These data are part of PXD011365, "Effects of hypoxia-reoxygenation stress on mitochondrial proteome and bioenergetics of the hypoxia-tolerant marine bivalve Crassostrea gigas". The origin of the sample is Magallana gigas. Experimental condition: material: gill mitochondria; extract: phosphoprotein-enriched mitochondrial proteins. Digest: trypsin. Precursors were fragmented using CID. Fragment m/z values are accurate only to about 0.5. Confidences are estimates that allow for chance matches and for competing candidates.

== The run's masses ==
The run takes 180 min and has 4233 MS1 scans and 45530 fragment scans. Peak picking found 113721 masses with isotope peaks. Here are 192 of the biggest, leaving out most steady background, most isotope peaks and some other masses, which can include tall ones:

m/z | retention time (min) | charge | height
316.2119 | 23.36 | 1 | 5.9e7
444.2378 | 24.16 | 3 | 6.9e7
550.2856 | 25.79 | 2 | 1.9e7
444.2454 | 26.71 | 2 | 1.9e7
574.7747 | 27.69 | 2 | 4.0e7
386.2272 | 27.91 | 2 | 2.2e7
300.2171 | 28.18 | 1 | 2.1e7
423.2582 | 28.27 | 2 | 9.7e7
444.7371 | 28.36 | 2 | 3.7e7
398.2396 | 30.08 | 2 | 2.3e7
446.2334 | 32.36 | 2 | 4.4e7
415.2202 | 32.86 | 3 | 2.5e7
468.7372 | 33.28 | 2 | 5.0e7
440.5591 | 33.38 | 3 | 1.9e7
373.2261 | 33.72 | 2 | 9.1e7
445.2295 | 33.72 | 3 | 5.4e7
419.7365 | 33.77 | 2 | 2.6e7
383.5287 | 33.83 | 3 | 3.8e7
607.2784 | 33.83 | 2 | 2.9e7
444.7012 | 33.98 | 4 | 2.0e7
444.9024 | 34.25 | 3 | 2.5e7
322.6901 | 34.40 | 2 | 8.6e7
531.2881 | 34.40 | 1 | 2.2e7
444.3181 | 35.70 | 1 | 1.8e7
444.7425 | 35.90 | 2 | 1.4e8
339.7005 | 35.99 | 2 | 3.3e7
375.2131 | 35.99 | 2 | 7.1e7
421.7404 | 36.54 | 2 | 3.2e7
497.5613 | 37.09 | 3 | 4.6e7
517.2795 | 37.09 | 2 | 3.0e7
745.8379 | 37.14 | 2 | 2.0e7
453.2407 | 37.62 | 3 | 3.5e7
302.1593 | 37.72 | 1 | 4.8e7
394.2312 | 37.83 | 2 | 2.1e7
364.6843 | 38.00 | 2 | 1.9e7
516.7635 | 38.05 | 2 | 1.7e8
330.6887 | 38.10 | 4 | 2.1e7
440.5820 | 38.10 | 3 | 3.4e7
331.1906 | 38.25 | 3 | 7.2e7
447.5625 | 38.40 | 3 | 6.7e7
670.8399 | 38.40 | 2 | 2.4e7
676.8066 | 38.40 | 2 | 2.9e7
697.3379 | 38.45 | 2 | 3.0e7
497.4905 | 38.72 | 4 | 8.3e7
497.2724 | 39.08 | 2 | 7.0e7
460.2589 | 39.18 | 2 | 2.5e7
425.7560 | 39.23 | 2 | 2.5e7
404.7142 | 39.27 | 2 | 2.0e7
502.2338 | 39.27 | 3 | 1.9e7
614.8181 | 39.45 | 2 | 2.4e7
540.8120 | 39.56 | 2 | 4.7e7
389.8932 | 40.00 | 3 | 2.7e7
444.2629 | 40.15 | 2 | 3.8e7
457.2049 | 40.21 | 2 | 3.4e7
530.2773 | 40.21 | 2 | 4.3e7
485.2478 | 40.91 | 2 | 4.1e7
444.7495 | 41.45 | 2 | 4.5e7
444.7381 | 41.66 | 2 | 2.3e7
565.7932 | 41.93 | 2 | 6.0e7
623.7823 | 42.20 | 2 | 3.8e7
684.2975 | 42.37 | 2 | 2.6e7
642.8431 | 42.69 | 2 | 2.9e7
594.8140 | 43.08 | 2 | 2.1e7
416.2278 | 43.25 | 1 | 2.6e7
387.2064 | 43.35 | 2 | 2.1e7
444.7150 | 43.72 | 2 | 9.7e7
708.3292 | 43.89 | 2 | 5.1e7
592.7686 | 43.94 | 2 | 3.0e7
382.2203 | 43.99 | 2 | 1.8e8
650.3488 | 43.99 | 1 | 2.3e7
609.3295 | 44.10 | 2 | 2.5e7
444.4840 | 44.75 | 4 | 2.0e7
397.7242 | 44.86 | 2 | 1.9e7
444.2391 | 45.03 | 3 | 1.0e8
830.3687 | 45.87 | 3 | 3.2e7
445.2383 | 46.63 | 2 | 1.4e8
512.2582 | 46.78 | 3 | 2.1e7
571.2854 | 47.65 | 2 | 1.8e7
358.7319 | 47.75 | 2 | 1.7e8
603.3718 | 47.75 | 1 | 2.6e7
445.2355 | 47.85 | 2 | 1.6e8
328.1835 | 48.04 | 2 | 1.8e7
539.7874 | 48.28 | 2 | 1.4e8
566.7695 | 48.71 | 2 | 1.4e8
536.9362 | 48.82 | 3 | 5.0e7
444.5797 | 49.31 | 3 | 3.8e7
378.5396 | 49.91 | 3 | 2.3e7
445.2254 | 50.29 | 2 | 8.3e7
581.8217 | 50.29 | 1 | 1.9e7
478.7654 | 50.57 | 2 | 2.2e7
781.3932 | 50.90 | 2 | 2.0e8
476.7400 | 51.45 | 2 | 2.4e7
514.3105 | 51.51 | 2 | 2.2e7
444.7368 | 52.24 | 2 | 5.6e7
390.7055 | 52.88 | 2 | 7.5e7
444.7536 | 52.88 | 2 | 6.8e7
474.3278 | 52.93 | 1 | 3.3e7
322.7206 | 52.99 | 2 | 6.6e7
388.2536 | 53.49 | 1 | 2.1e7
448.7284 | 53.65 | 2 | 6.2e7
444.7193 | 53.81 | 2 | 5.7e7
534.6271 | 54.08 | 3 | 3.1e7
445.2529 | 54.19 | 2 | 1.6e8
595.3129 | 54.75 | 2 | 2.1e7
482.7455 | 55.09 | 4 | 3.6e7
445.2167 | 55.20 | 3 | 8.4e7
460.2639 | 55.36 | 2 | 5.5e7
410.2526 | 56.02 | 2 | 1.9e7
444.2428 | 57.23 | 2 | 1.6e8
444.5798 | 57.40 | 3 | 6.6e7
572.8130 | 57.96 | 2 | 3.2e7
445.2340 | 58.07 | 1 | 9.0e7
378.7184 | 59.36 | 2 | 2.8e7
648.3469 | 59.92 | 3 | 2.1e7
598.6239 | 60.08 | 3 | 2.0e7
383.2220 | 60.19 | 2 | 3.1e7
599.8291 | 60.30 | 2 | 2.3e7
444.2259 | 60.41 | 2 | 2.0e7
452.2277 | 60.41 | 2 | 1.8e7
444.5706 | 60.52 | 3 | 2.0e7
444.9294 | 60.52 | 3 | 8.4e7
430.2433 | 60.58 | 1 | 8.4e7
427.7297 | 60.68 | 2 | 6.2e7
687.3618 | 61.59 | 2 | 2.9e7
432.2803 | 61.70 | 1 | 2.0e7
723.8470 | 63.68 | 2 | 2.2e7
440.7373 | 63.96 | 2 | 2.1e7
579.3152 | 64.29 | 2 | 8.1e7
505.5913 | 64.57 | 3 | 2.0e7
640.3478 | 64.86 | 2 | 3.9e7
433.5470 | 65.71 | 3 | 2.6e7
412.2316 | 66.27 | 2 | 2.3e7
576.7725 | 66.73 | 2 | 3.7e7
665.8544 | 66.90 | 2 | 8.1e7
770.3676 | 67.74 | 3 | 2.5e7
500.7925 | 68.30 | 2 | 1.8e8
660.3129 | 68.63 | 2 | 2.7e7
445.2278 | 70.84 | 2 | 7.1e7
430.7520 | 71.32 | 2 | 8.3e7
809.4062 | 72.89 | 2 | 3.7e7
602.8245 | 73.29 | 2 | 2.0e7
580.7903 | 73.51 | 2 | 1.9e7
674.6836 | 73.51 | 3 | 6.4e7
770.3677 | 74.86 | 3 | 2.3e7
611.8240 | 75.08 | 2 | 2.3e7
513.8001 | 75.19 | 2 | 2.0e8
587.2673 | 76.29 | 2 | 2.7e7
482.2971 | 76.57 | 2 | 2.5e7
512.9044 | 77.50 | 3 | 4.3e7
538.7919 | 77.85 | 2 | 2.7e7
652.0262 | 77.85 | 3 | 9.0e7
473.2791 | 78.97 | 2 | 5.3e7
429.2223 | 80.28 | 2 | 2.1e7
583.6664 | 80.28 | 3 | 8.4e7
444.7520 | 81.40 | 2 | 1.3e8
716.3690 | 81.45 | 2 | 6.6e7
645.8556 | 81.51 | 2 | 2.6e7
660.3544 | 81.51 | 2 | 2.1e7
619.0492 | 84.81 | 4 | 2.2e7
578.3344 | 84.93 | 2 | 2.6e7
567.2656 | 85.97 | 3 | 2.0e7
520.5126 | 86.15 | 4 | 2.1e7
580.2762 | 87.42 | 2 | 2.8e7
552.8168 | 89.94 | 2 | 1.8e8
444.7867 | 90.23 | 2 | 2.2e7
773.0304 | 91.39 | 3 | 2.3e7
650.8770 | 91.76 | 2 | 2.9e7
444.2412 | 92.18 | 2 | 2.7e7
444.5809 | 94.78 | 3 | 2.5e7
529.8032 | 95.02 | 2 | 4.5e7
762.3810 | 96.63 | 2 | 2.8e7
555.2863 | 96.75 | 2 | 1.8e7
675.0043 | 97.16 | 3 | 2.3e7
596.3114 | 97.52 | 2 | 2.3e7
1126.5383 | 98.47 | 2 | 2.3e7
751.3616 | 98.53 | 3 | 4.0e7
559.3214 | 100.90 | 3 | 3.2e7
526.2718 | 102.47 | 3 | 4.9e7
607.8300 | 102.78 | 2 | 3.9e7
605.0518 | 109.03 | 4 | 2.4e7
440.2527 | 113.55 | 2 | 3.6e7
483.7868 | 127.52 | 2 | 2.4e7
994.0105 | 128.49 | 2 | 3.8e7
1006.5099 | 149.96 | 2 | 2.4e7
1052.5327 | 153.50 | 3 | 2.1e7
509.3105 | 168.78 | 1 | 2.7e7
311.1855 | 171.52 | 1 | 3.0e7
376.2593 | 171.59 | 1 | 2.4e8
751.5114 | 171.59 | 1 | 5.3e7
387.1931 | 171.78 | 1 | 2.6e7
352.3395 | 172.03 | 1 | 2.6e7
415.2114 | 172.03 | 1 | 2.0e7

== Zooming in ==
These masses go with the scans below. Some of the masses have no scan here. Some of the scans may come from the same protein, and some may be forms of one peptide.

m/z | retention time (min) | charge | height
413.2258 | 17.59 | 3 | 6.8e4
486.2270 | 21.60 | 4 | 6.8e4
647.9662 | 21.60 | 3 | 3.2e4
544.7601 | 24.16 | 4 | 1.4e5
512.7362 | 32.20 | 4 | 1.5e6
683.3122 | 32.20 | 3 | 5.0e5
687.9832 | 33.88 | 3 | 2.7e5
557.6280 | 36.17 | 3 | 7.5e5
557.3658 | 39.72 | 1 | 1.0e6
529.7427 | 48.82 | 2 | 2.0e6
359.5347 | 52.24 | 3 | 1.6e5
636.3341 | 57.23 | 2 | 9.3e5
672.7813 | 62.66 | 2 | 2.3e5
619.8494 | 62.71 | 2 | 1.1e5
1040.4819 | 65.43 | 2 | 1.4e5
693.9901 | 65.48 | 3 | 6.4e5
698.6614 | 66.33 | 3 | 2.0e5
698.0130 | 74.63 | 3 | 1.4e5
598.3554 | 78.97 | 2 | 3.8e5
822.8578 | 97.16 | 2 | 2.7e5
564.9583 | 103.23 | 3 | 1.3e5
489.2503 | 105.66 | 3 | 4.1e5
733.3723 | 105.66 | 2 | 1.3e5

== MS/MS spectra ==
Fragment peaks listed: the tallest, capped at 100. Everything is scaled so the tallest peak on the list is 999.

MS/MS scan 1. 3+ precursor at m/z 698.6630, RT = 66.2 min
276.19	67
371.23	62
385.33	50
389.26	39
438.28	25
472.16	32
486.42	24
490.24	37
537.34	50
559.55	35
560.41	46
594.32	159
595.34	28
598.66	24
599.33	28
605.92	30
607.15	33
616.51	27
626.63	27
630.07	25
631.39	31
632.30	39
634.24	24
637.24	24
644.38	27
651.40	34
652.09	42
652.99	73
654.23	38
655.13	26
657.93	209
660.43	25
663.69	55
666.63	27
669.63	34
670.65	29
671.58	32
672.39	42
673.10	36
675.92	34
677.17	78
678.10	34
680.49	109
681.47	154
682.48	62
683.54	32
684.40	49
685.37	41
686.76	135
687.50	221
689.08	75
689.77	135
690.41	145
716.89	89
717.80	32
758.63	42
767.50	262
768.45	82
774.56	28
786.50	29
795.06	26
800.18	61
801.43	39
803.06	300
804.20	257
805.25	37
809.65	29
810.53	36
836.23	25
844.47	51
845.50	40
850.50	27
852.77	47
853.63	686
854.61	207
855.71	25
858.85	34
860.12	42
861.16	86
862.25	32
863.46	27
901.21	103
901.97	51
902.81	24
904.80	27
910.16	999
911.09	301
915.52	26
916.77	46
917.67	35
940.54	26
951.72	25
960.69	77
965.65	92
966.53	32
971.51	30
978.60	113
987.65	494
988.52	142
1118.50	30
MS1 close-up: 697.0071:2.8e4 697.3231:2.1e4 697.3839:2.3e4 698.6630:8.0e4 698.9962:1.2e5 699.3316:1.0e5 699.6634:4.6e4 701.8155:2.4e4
Fragment assignments: 971.51 y9, 1118.50 y10 +F, 716.89 y13^2 +NSI, 803.06 y15^2 +AT, 853.63 y16^2 +T, 910.16 y17^2 +L, 276.19 b2 +C[Propionamide]T, 490.24 b4 +LT, 901.21 y17-18^2, 687.50 b13-18^2, 965.65 b18-18^2, 767.50 y14^2 or b14-18^2
Potential peptides:
1. C[Propionamide]TLTATNSIFGNPC[Carbamidomethyl]HGTTK | fairly high, 90%
Protein: Plasminogen (CGI_10002385, K1Q0M9, Magallana gigas)

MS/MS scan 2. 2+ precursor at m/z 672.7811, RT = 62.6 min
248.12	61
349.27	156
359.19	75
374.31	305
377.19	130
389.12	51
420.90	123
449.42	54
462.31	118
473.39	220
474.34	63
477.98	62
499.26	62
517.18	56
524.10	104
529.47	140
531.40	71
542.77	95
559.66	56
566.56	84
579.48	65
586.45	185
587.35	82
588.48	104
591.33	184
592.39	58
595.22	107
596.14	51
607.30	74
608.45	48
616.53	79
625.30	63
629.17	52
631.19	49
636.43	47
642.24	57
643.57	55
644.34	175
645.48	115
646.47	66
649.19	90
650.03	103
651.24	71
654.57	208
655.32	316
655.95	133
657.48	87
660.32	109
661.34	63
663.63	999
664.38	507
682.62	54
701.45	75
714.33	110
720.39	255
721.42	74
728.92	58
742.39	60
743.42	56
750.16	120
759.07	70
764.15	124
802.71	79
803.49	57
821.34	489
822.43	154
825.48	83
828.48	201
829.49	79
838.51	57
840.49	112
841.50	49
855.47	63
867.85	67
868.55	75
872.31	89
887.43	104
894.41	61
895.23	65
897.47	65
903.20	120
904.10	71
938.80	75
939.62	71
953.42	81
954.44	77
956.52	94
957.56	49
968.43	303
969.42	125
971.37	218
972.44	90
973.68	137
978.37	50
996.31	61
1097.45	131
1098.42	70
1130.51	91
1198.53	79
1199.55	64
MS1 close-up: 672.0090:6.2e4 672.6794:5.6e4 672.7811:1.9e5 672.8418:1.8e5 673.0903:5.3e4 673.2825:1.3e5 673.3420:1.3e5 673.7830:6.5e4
Fragment assignments: none
Potential peptides: not identified

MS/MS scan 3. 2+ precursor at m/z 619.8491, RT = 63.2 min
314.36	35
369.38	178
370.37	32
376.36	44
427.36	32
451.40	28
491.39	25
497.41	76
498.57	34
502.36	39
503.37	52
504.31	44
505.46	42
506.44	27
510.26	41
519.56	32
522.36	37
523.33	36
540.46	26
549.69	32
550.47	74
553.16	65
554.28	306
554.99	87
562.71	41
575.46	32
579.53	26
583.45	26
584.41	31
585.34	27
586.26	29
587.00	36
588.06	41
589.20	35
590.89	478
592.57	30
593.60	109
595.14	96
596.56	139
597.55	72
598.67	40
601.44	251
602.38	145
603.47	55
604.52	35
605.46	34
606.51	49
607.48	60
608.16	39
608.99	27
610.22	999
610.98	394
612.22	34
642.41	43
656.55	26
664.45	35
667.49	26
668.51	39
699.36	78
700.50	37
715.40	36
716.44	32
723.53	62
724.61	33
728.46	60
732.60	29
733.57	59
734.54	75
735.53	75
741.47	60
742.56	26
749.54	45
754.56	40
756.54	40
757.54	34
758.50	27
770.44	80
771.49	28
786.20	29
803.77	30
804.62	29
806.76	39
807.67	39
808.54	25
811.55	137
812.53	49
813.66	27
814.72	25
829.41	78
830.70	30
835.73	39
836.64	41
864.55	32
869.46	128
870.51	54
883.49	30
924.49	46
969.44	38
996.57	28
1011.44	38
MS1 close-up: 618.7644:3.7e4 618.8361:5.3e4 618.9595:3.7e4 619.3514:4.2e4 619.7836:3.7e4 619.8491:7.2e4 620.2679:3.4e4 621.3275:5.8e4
Fragment assignments: 369.38 y3 +PPR, 497.41 y4 +Q, 596.56 y5 +V, 667.49 y6 +A, 754.56 y7 +S, 811.55 y8 +G, 554.99 y11^2 +ALI, 314.36 b3 +EAL, 427.36 b4 +I, 642.41 b7 +GSA, 741.47 b8 +V, 869.46 b9 +Q, 723.53 b8-18, 610.22 parent-18^2, 370.37 y3+i, 498.57 y4+i, 597.55 y5+i, 724.61 b8-18+i, 742.56 b8+i, 812.53 y8+i, 870.51 b9+i
Potential peptides:
1. EALIGSAVQPPR isolated at M+1 | high, 99%
Protein: Membrane metallo-endopeptidase-like 1 (CGI_10019674, K1PMQ8, Magallana gigas)

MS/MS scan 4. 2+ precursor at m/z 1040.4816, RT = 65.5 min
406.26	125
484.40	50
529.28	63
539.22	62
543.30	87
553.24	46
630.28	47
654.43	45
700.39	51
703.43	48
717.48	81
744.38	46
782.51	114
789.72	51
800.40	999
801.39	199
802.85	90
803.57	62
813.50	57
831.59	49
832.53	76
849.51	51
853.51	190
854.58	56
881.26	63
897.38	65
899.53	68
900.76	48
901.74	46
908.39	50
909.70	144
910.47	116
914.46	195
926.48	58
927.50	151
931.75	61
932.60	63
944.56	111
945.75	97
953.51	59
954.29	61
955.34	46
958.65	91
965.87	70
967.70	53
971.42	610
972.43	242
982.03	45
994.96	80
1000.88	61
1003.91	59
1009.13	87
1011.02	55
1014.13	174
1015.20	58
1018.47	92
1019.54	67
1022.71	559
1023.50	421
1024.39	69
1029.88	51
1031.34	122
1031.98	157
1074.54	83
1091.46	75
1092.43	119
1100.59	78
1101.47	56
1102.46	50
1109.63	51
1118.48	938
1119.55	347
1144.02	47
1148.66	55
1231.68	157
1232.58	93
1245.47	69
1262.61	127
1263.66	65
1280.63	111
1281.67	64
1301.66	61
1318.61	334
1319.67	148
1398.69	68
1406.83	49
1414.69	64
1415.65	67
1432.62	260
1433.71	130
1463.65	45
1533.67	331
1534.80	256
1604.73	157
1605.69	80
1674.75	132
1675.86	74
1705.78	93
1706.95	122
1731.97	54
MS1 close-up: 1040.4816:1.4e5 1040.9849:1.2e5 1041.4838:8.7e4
Compared with scan 1, the neutral mass is about 14.02 Da lighter. Shared peaks include that scan's y9, y10, y15^2 and y16^2.
Fragment assignments: 406.26 y4, 543.30 y5 +H, 703.43 y6 +C[Carbamidomethyl], 800.40 y7 +P, 914.46 y8 +N, 971.42 y9 +G, 1118.48 y10 +F, 1231.68 y11 +I, 1318.61 y12 +S, 1432.62 y13 +N, 1533.67 y14 +T, 1604.73 y15 +A, 802.85 y15^2, 1705.78 y16 +T, 853.51 y16^2, 849.51 b8, 1109.63 b10 +IF, 1280.63 b12 +GN, 1674.75 b15 +PC[Carbamidomethyl]H, 897.38 y8-17, 953.51 y9-18, 1301.66 y12-17, 1414.69 y13-18, 1415.65 y13-17, 529.28 b5-18, 630.28 b6-18, 744.38 b7-18, 1091.46 b10-18, 1092.43 b10-17, 1148.66 b11-18, 1262.61 b12-18, 1031.34 parent-18^2, 801.39 y7+i, 972.43 y9+i, 1119.55 y10+i, 1232.58 y11+i, 1281.67 b12+i, 1319.67 y12+i, 1433.71 y13+i, 1534.80 y14+i, 1605.69 y15+i, 1675.86 b15+i, 1706.95 y16+i
Potential peptides:
1. C[Carbamidomethyl]TLTATNSIFGNPC[Carbamidomethyl]HGTTK | high, 99%
Protein: Plasminogen (CGI_10002385, K1Q0M9, Magallana gigas)

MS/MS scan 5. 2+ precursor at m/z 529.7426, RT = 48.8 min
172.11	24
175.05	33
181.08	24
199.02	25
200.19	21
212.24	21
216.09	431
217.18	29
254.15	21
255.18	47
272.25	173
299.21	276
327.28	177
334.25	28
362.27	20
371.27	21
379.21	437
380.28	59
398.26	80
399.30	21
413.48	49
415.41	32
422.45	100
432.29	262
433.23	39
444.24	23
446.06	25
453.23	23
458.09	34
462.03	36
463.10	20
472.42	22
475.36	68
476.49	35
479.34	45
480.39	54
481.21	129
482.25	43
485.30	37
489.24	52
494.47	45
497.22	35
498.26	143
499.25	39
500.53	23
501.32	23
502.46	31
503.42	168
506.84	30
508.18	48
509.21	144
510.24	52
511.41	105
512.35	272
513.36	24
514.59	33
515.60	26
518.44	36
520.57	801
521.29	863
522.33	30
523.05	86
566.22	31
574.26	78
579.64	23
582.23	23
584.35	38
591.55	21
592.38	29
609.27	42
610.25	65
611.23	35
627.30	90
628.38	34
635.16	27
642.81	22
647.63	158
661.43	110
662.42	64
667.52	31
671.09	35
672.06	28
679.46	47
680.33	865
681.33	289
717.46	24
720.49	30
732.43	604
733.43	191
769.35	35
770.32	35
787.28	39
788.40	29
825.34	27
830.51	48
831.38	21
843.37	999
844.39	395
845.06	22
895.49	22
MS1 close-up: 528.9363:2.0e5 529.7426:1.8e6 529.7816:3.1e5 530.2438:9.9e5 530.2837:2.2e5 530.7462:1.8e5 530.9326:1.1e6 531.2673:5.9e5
Fragment assignments: 175.05 y1 +R, 272.25 y2 +P, 432.29 y3 +C[Carbamidomethyl], 680.33 y5 +FT, 843.37 y6 +Y, 422.45 y6^2, 216.09 b2 +TN, 379.21 b3 +Y, 627.30 b5 +FT, 787.28 b6 +C[Carbamidomethyl], 254.15 y2-18, 255.18 y2-17, 825.34 y6-18, 199.02 b2-17, 509.21 b4-17, 609.27 b5-18, 610.25 b5-17, 769.35 b6-18, 770.32 b6-17, 498.26 a4, 520.57 parent-18^2, 380.28 b3+i, 433.23 y3+i, 510.24 b4-17+i, 628.38 b5+i, 681.33 y5+i, 844.39 y6+i
Potential peptides:
1. TNYFTC[Carbamidomethyl]PR | fairly high, 90%
Protein: Plasminogen (CGI_10002385, K1Q0M9, Magallana gigas)

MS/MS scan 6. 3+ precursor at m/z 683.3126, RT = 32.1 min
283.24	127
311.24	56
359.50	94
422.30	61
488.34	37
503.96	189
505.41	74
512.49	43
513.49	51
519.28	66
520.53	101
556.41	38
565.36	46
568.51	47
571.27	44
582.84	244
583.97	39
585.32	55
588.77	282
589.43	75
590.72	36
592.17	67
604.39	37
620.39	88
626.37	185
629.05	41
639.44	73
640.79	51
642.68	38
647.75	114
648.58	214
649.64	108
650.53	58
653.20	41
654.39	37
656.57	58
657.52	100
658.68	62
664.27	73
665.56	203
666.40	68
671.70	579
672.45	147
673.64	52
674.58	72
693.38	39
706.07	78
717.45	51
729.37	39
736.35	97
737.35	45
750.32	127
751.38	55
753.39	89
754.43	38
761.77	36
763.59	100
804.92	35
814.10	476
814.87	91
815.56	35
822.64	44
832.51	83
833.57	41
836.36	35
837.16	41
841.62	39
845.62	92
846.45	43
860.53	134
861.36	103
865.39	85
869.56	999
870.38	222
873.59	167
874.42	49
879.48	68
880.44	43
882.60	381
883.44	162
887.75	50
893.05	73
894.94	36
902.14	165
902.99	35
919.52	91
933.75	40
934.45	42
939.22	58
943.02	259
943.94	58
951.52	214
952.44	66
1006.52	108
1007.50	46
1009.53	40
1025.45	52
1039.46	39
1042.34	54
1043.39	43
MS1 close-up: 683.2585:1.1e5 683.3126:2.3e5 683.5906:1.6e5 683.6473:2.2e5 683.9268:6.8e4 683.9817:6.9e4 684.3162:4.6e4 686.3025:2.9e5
Fragment assignments: 488.34 y4, 717.45 y6 +TK, 832.51 y7 +D, 919.52 y8 +S, 1006.52 y9 +S, 503.96 y9^2, 648.58 y11^2 +C[Carbamidomethyl]E, 763.59 y13^2 +DD, 814.10 y14^2 +T, 882.60 y15^2 +H, 588.77 y15^3, 422.30 b4, 753.39 b7 +TDD, 1042.34 b9 +C[Carbamidomethyl]E, 845.62 b15^2, 902.14 b16^2 +I, 951.52 b17^2 +V, 873.59 y15-18^2, 736.35 b7-17, 359.50 y6^2 or y3, 737.35 b7-17+i, 754.43 b7+i, 833.57 y7+i, 1007.50 y9+i, 1043.39 b9+i
Potential peptides:
1. GNLHTDDC[Carbamidomethyl]ESSDTKEIVK | high, 99%
Protein: Plasminogen (CGI_10002385, K1Q0M9, Magallana gigas)

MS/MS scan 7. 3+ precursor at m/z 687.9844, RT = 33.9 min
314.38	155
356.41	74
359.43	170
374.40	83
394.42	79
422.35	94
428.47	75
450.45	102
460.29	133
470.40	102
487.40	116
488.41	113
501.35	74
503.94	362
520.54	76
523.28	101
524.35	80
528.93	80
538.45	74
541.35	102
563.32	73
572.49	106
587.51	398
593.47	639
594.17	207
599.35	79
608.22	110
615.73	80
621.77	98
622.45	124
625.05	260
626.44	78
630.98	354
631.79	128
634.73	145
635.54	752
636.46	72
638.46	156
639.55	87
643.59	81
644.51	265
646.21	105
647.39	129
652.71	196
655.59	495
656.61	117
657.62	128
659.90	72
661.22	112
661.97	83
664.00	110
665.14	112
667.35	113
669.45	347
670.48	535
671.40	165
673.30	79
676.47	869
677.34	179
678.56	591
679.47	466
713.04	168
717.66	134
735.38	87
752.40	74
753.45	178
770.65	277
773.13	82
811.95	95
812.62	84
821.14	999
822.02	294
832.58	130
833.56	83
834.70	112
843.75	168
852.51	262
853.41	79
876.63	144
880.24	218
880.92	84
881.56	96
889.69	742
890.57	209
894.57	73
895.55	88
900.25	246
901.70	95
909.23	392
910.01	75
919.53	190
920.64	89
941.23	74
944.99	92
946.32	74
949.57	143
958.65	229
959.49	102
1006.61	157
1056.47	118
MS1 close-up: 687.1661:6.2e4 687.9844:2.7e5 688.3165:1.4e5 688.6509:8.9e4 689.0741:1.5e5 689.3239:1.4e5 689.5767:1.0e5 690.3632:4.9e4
Against scan 6, the neutral mass is about 14.02 Da heavier. Recurring here: that scan's b4, b7, y7, y8, y9 and y9^2. Moved by the same mass, divided by the ion's charge: that scan's b9 to 1056.47, b15^2 to 852.51, b16^2 to 909.23, b17^2 to 958.65, y11^2 to 655.59.
Fragment assignments: 832.58 y7, 919.53 y8 +S, 1006.61 y9 +S, 503.94 y9^2, 655.59 y11^2 +C[Propionamide]E, 713.04 y12^2 +D, 770.65 y13^2 +D, 821.14 y14^2 +T, 889.69 y15^2 +H, 593.47 y15^3, 946.32 y16^2 +L, 630.98 y16^3, 422.35 b4, 523.28 b5 +T, 753.45 b7 +DD, 1056.47 b9 +C[Propionamide]E, 528.93 b9^2, 572.49 b10^2 +S, 615.73 b11^2 +S, 673.30 b12^2 +D, 852.51 b15^2 +TKE, 909.23 b16^2 +I, 958.65 b17^2 +V, 599.35 y5-17, 563.32 b10-18^2, 359.43 y3 or y6^2, 833.56 y7+i, 920.64 y8+i
Potential peptides:
1. GNLHTDDC[Propionamide]ESSDTKEIVK | medium, 75%
Protein: Plasminogen (CGI_10002385, K1Q0M9, Magallana gigas), if the peptide is right

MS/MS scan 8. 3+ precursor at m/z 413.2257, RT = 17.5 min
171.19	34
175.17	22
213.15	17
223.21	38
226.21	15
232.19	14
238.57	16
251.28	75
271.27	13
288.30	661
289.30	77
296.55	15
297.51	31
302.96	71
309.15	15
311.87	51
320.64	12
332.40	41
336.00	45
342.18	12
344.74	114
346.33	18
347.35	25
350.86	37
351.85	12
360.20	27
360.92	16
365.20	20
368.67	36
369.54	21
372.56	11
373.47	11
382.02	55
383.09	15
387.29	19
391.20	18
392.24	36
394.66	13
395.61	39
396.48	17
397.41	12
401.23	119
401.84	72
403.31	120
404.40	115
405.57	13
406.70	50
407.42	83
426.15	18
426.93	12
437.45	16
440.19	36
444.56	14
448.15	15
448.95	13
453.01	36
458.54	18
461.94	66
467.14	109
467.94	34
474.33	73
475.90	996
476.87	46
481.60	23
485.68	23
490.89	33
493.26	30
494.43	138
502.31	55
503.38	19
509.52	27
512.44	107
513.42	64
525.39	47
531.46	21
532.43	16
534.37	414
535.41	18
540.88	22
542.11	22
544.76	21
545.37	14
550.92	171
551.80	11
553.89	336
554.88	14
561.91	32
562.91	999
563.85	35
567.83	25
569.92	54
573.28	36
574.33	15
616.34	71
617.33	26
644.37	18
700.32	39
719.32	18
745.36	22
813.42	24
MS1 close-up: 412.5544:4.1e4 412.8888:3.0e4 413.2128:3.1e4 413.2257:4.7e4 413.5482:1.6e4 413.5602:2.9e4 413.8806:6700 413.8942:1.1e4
Fragment assignments: 175.17 y1 +R, 288.30 y2 +L, 403.31 y3 +D, 502.31 y4 +V, 616.34 y5 +N, 745.36 y6 +E, 494.43 y8^2 +NK, 550.92 y9^2 +L, 251.28 b2 +HL, 365.20 b3 +N, 493.26 b4 +K, 475.90 b8^2, 223.21 a2, 467.14 b8-18^2 or b8-17^2, 407.42 parent-18^3, 503.38 y4+i, 617.33 y5+i
Potential peptides:
1. HLNKENVDLR | high, 99%
Protein: C1q domain-containing protein (A0A8W8JHD1, Magallana gigas)

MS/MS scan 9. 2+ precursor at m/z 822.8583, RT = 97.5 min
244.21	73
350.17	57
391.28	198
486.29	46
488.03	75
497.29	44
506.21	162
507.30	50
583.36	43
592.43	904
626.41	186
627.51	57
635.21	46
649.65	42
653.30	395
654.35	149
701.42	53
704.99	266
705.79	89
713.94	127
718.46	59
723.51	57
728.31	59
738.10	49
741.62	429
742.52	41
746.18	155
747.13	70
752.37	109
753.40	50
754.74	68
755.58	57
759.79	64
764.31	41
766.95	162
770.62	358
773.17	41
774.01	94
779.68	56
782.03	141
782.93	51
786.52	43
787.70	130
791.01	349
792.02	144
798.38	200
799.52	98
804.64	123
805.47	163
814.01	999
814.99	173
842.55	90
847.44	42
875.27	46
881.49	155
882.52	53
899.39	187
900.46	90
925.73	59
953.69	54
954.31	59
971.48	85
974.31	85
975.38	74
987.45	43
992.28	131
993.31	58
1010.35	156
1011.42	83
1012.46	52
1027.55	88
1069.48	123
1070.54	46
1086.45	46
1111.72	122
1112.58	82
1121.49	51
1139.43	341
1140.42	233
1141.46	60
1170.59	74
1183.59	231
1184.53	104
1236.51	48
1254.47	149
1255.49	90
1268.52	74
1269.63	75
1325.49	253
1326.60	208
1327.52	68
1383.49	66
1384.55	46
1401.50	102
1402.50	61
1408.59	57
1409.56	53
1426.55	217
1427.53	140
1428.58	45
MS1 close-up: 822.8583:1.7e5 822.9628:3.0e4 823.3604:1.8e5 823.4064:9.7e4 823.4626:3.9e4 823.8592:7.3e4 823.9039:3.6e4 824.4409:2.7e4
Fragment assignments: 244.21 y2 +PK, 391.28 y3 +F, 653.30 y5 +FD, 752.37 y6 +V, 881.49 y7 +E, 1010.35 y8 +E, 1268.52 y10 +EE, 1325.49 y11 +G, 1426.55 y12 +T, 713.94 y12^2, 764.31 b7, 992.28 b9 +EV, 1254.47 b11 +FD, 1401.50 b12 +F, 1408.59 y12-18, 746.18 b7-18, 875.27 b8-18, 974.31 b9-18, 1236.51 b11-18, 1383.49 b12-18, 506.21 b5 or y4, 1139.43 y9 or b10, 814.01 parent-18^2, 654.35 y5+i, 747.13 b7-18+i, 753.40 y6+i, 882.52 y7+i, 993.31 b9+i, 1011.42 y8+i, 1255.49 b11+i, 1326.60 y11+i, 1384.55 b12-18+i, 1402.50 b12+i, 1427.53 y12+i
Potential peptides:
1. M[Oxidation]ATGEEEEVFDFPK | high, 99%
Protein: Arb2 domain-containing protein (A0A8W8I7X9, Magallana gigas)

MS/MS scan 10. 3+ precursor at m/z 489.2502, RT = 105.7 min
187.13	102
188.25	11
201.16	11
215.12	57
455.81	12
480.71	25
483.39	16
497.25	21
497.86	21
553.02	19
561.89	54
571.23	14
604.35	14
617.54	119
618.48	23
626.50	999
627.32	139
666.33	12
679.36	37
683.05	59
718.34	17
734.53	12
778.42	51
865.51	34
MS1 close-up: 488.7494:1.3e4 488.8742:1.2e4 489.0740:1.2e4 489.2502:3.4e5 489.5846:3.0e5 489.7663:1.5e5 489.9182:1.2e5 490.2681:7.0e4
Fragment assignments: 718.34 y5, 497.25 y7^2 +FK, 561.89 y8^2 +E, 626.50 y9^2 +E, 683.05 y10^2 +L, 215.12 b2 +TL, 617.54 y9-18^2, 187.13 a2
Potential peptides:
1. TLEEFKFYFNK | high, 99%
Protein: Arb2 domain-containing protein (A0A8W8I7X9, Magallana gigas)

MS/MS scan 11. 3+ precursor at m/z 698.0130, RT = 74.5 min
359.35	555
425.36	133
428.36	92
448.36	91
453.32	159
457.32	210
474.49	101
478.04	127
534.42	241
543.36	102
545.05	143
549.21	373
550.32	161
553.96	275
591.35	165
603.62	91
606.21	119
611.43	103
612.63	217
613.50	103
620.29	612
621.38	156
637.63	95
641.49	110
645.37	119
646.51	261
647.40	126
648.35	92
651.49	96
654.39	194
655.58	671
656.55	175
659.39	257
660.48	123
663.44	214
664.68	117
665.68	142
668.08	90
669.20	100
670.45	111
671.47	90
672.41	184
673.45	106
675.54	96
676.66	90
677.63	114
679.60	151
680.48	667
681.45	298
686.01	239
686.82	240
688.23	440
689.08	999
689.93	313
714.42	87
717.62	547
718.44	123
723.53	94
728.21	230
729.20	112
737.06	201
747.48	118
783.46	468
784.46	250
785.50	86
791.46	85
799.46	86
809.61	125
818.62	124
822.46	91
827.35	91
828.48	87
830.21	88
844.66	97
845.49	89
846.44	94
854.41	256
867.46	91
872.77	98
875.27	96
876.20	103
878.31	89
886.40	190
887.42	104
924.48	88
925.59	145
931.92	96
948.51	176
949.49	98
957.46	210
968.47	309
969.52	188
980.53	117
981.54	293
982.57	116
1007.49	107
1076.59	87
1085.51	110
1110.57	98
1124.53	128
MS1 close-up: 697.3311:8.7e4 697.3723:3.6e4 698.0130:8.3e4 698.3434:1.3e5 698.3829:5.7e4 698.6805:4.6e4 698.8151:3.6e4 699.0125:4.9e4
Fragment assignments: 457.32 y4, 620.29 y5 +Y, 783.46 y6 +Y, 854.41 y7 +A, 968.47 y8 +N, 534.42 y9^2 +V, 717.62 y13^2, 925.59 y16^2 +WET, 659.39 b5, 924.48 b8 +PPA, 1124.53 b10 +TV, 655.58 b12^2 +NA, 737.06 b13^2 +Y, 818.62 b14^2 +Y, 621.38 y5+i, 660.48 b5+i, 784.46 y6+i, 969.52 y8+i
Potential peptides:
1. NKWETPPATVNAYYNPAR | high, 99%
Protein: Membrane metallo-endopeptidase-like 1 (CGI_10019674, K1PMQ8, Magallana gigas)

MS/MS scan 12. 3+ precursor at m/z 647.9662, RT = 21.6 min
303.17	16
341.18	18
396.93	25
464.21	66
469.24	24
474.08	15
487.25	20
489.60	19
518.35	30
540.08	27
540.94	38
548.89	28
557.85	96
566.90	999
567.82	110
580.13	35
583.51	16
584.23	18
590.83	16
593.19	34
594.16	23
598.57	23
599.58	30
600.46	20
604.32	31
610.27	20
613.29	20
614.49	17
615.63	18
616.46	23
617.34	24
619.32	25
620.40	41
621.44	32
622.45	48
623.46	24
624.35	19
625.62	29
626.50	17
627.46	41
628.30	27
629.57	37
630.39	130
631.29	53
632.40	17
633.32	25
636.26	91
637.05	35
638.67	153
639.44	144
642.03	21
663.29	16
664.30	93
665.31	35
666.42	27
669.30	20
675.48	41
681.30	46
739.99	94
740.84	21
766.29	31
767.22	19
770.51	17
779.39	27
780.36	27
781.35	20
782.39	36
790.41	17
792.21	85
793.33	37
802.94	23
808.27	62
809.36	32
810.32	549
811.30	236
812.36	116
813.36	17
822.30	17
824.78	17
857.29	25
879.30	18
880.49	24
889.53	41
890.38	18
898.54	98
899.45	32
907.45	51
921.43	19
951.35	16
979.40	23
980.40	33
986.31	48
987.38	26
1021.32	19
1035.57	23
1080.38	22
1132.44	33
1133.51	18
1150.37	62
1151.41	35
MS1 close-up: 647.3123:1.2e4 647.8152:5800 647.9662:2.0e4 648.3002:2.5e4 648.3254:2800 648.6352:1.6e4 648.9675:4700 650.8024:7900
Fragment assignments: none
Potential peptides: unknown

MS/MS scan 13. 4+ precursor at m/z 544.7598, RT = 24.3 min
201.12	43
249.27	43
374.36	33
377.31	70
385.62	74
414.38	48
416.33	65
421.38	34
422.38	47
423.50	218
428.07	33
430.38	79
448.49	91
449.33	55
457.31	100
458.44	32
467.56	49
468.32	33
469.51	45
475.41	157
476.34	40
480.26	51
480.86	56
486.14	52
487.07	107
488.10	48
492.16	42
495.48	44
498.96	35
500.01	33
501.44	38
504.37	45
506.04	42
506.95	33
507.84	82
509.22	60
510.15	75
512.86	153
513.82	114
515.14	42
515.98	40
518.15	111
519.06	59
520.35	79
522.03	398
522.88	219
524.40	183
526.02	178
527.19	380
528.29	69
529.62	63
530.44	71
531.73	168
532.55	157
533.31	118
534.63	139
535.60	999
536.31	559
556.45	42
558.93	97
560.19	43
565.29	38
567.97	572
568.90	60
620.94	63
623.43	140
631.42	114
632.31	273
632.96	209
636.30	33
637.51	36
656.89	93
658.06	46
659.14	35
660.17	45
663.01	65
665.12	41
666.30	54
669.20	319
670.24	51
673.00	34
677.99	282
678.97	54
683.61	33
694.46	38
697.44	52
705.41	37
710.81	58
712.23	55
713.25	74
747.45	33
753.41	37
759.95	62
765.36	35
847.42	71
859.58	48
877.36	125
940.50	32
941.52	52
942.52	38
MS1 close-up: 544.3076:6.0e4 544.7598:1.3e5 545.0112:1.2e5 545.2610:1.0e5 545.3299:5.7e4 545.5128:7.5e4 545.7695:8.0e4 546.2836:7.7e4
Relative to scan 6, this peptide measures about 128.09 Da heavier. Shared peaks include scan 6's b7. Shifted by that mass, divided by the ion's charge: that scan's y9^2 to 567.97 (y10^2 here), y15^3 to 631.42 (y16^3 here).
Fragment assignments: 374.36 y3 +VKK, 423.50 y7^2, 524.40 y9^2 +SD, 567.97 y10^2 +S, 632.31 y11^2 +E, 475.41 y12^3 +C[Carbamidomethyl], 631.42 y16^3, 669.20 y17^3 +L, 753.41 b7, 457.31 b8^2 +C[Carbamidomethyl], 522.03 b9^2 +E, 558.93 y10-18^2, 623.43 y11-18^2, 512.86 b9-18^2
Potential peptides:
1. GNLHTDDC[Carbamidomethyl]ESSDTKEIVKK | high, 99%
Protein: Plasminogen (CGI_10002385, K1Q0M9, Magallana gigas)

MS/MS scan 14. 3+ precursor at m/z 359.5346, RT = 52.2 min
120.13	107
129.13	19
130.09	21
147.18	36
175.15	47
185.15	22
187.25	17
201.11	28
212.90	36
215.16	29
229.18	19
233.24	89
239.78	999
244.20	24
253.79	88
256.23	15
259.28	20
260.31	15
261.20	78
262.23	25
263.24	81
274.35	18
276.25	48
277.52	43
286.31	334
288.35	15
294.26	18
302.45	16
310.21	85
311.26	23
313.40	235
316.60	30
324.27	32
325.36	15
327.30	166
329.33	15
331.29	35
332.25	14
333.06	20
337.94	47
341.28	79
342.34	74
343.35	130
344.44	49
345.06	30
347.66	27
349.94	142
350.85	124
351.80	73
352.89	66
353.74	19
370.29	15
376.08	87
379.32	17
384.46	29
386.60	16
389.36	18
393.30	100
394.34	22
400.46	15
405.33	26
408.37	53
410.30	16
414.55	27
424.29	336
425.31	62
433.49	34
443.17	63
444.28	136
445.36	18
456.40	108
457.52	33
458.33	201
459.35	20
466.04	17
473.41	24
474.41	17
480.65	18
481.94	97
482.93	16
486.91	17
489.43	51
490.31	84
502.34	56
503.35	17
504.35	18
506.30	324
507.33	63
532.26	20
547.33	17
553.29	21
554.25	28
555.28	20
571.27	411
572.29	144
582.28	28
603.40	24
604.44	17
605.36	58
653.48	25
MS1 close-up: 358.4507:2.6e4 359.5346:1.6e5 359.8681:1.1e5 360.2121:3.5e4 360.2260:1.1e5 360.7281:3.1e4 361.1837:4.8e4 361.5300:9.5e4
Fragment assignments: none
Potential peptides: no peptide assigned

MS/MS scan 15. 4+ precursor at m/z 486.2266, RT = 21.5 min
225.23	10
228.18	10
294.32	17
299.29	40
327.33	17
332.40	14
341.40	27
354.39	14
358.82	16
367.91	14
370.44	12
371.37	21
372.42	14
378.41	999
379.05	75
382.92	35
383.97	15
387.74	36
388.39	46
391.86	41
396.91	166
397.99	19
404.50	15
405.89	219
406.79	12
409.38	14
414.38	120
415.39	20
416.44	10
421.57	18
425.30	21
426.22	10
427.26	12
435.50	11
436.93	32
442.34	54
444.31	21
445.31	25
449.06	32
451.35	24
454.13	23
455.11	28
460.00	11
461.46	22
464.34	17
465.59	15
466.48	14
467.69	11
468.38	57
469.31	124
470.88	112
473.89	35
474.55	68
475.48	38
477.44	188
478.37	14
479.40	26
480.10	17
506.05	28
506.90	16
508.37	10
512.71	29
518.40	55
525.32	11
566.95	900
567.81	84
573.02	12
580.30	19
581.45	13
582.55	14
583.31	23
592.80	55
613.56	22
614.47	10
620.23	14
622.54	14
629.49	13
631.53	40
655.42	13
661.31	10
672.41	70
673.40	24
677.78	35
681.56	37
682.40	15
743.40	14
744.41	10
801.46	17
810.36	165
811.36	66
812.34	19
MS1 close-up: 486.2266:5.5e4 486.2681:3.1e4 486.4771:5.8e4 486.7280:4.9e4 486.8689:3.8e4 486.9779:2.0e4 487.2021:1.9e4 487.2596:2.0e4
Fragment assignments: 461.46 y8^2, 518.40 y10^2 +GG, 566.95 y11^2 +P, 378.41 y11^3, 810.36 b6, 405.89 b6^2, 396.91 y7^2 or b6-18^2, 811.36 b6+i
Potential peptides:
1. YREMTEPGGEKAESSE[Methyl]K | low, 55%
2. YREMTEPGGEKAE[Methyl]SSEK | very low, 10%
3. YREMTEPGGE[Methyl]KAESSEK | very low, 10%
Protein: Arb2 domain-containing protein (A0A8W8I7X9, Magallana gigas), if the peptide is right

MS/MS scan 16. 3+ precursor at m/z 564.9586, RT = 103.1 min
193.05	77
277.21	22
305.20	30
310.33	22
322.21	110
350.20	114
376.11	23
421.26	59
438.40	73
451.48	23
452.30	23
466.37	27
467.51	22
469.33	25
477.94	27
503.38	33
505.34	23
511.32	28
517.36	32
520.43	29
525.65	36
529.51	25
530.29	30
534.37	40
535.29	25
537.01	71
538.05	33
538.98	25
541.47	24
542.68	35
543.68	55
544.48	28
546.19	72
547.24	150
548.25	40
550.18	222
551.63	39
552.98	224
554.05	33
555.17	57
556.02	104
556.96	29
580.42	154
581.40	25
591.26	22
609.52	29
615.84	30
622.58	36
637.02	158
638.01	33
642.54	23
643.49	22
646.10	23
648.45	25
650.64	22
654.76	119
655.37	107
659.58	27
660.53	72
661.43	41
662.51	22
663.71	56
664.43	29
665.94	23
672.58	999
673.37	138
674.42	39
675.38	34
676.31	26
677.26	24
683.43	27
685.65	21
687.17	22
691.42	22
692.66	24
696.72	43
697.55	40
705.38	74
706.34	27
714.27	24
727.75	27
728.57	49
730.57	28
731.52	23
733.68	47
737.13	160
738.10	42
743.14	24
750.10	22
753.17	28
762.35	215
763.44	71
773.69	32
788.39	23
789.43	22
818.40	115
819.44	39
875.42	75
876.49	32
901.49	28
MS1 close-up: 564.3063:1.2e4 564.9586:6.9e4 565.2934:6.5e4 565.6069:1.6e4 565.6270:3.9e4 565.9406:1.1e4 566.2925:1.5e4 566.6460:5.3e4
Fragment assignments: 762.35 y6, 875.42 y7 +I, 580.42 y10^2 +GNI, 637.02 y11^2 +L, 672.58 y12^2 +A, 737.13 y13^2 +E, 350.20 b2 +[Carbamidomethyl]-YE, 421.26 b3 +A, 591.26 b5 +LG, 705.38 b6 +N, 818.40 b7 +I, 322.21 a2, 706.34 b6+i, 763.44 y6+i, 819.44 b7+i, 876.49 y7+i
Potential peptides:
1. [Carbamidomethyl]-YEALGNIITDHVYK | fairly high, 90%
Protein: Arb2 domain-containing protein (A0A8W8I7X9, Magallana gigas)

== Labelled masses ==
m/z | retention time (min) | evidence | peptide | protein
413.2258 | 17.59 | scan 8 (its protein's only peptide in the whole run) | HLNKENVDLR | C1q domain-containing protein (A0A8W8JHD1) (rests on one peptide)
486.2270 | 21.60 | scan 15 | YREMTEPGGEKAESSE[Methyl]K (uncertain) | Arb2 domain-containing protein (A0A8W8I7X9), if the peptide is right
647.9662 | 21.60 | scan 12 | unknown | -
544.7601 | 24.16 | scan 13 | GNLHTDDC[Carbamidomethyl]ESSDTKEIVKK | Plasminogen (K1Q0M9)
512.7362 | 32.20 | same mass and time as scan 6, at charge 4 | GNLHTDDC[Carbamidomethyl]ESSDTKEIVK | Plasminogen (K1Q0M9)
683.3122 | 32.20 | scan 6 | GNLHTDDC[Carbamidomethyl]ESSDTKEIVK | Plasminogen (K1Q0M9)
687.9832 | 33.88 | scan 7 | GNLHTDDC[Propionamide]ESSDTKEIVK (uncertain) | Plasminogen (K1Q0M9), if the peptide is right
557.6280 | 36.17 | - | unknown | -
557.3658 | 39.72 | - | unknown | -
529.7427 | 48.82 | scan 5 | TNYFTC[Carbamidomethyl]PR | Plasminogen (K1Q0M9)
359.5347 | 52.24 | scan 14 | unknown | -
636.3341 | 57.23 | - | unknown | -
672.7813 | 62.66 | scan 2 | unknown | -
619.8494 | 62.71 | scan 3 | EALIGSAVQPPR isolated at M+1 | Membrane metallo-endopeptidase-like 1 (K1PMQ8)
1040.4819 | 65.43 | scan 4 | C[Carbamidomethyl]TLTATNSIFGNPC[Carbamidomethyl]HGTTK | Plasminogen (K1Q0M9)
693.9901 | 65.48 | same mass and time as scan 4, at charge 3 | C[Carbamidomethyl]TLTATNSIFGNPC[Carbamidomethyl]HGTTK | Plasminogen (K1Q0M9)
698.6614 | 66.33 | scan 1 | C[Propionamide]TLTATNSIFGNPC[Carbamidomethyl]HGTTK | Plasminogen (K1Q0M9)
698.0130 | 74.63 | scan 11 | NKWETPPATVNAYYNPAR | Membrane metallo-endopeptidase-like 1 (K1PMQ8)
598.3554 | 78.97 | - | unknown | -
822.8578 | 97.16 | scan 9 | M[Oxidation]ATGEEEEVFDFPK | Arb2 domain-containing protein (A0A8W8I7X9)
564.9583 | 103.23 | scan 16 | [Carbamidomethyl]-YEALGNIITDHVYK | Arb2 domain-containing protein (A0A8W8I7X9)
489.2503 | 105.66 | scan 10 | TLEEFKFYFNK | Arb2 domain-containing protein (A0A8W8I7X9)
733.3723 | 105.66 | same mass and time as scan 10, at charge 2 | TLEEFKFYFNK | Arb2 domain-containing protein (A0A8W8I7X9)

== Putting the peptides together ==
- Scans 1, 4, 5, 6 and 13: 4 peptides of Plasminogen (CGI_10002385, K1Q0M9, Magallana gigas). These scans cover residues 739-765 and 773-791 of its 803 residues. Scan 7 may belong here too.
- Scans 3 and 11: 2 peptides of Membrane metallo-endopeptidase-like 1 (CGI_10019674, K1PMQ8, Magallana gigas). These scans cover residues 414-425 and 550-567 of its 817 residues.
- Scans 9, 10 and 16: 3 peptides of Arb2 domain-containing protein (A0A8W8I7X9, Magallana gigas). These scans cover residues 18-42 and 71-84 of its 373 residues. Scan 15 may belong here too.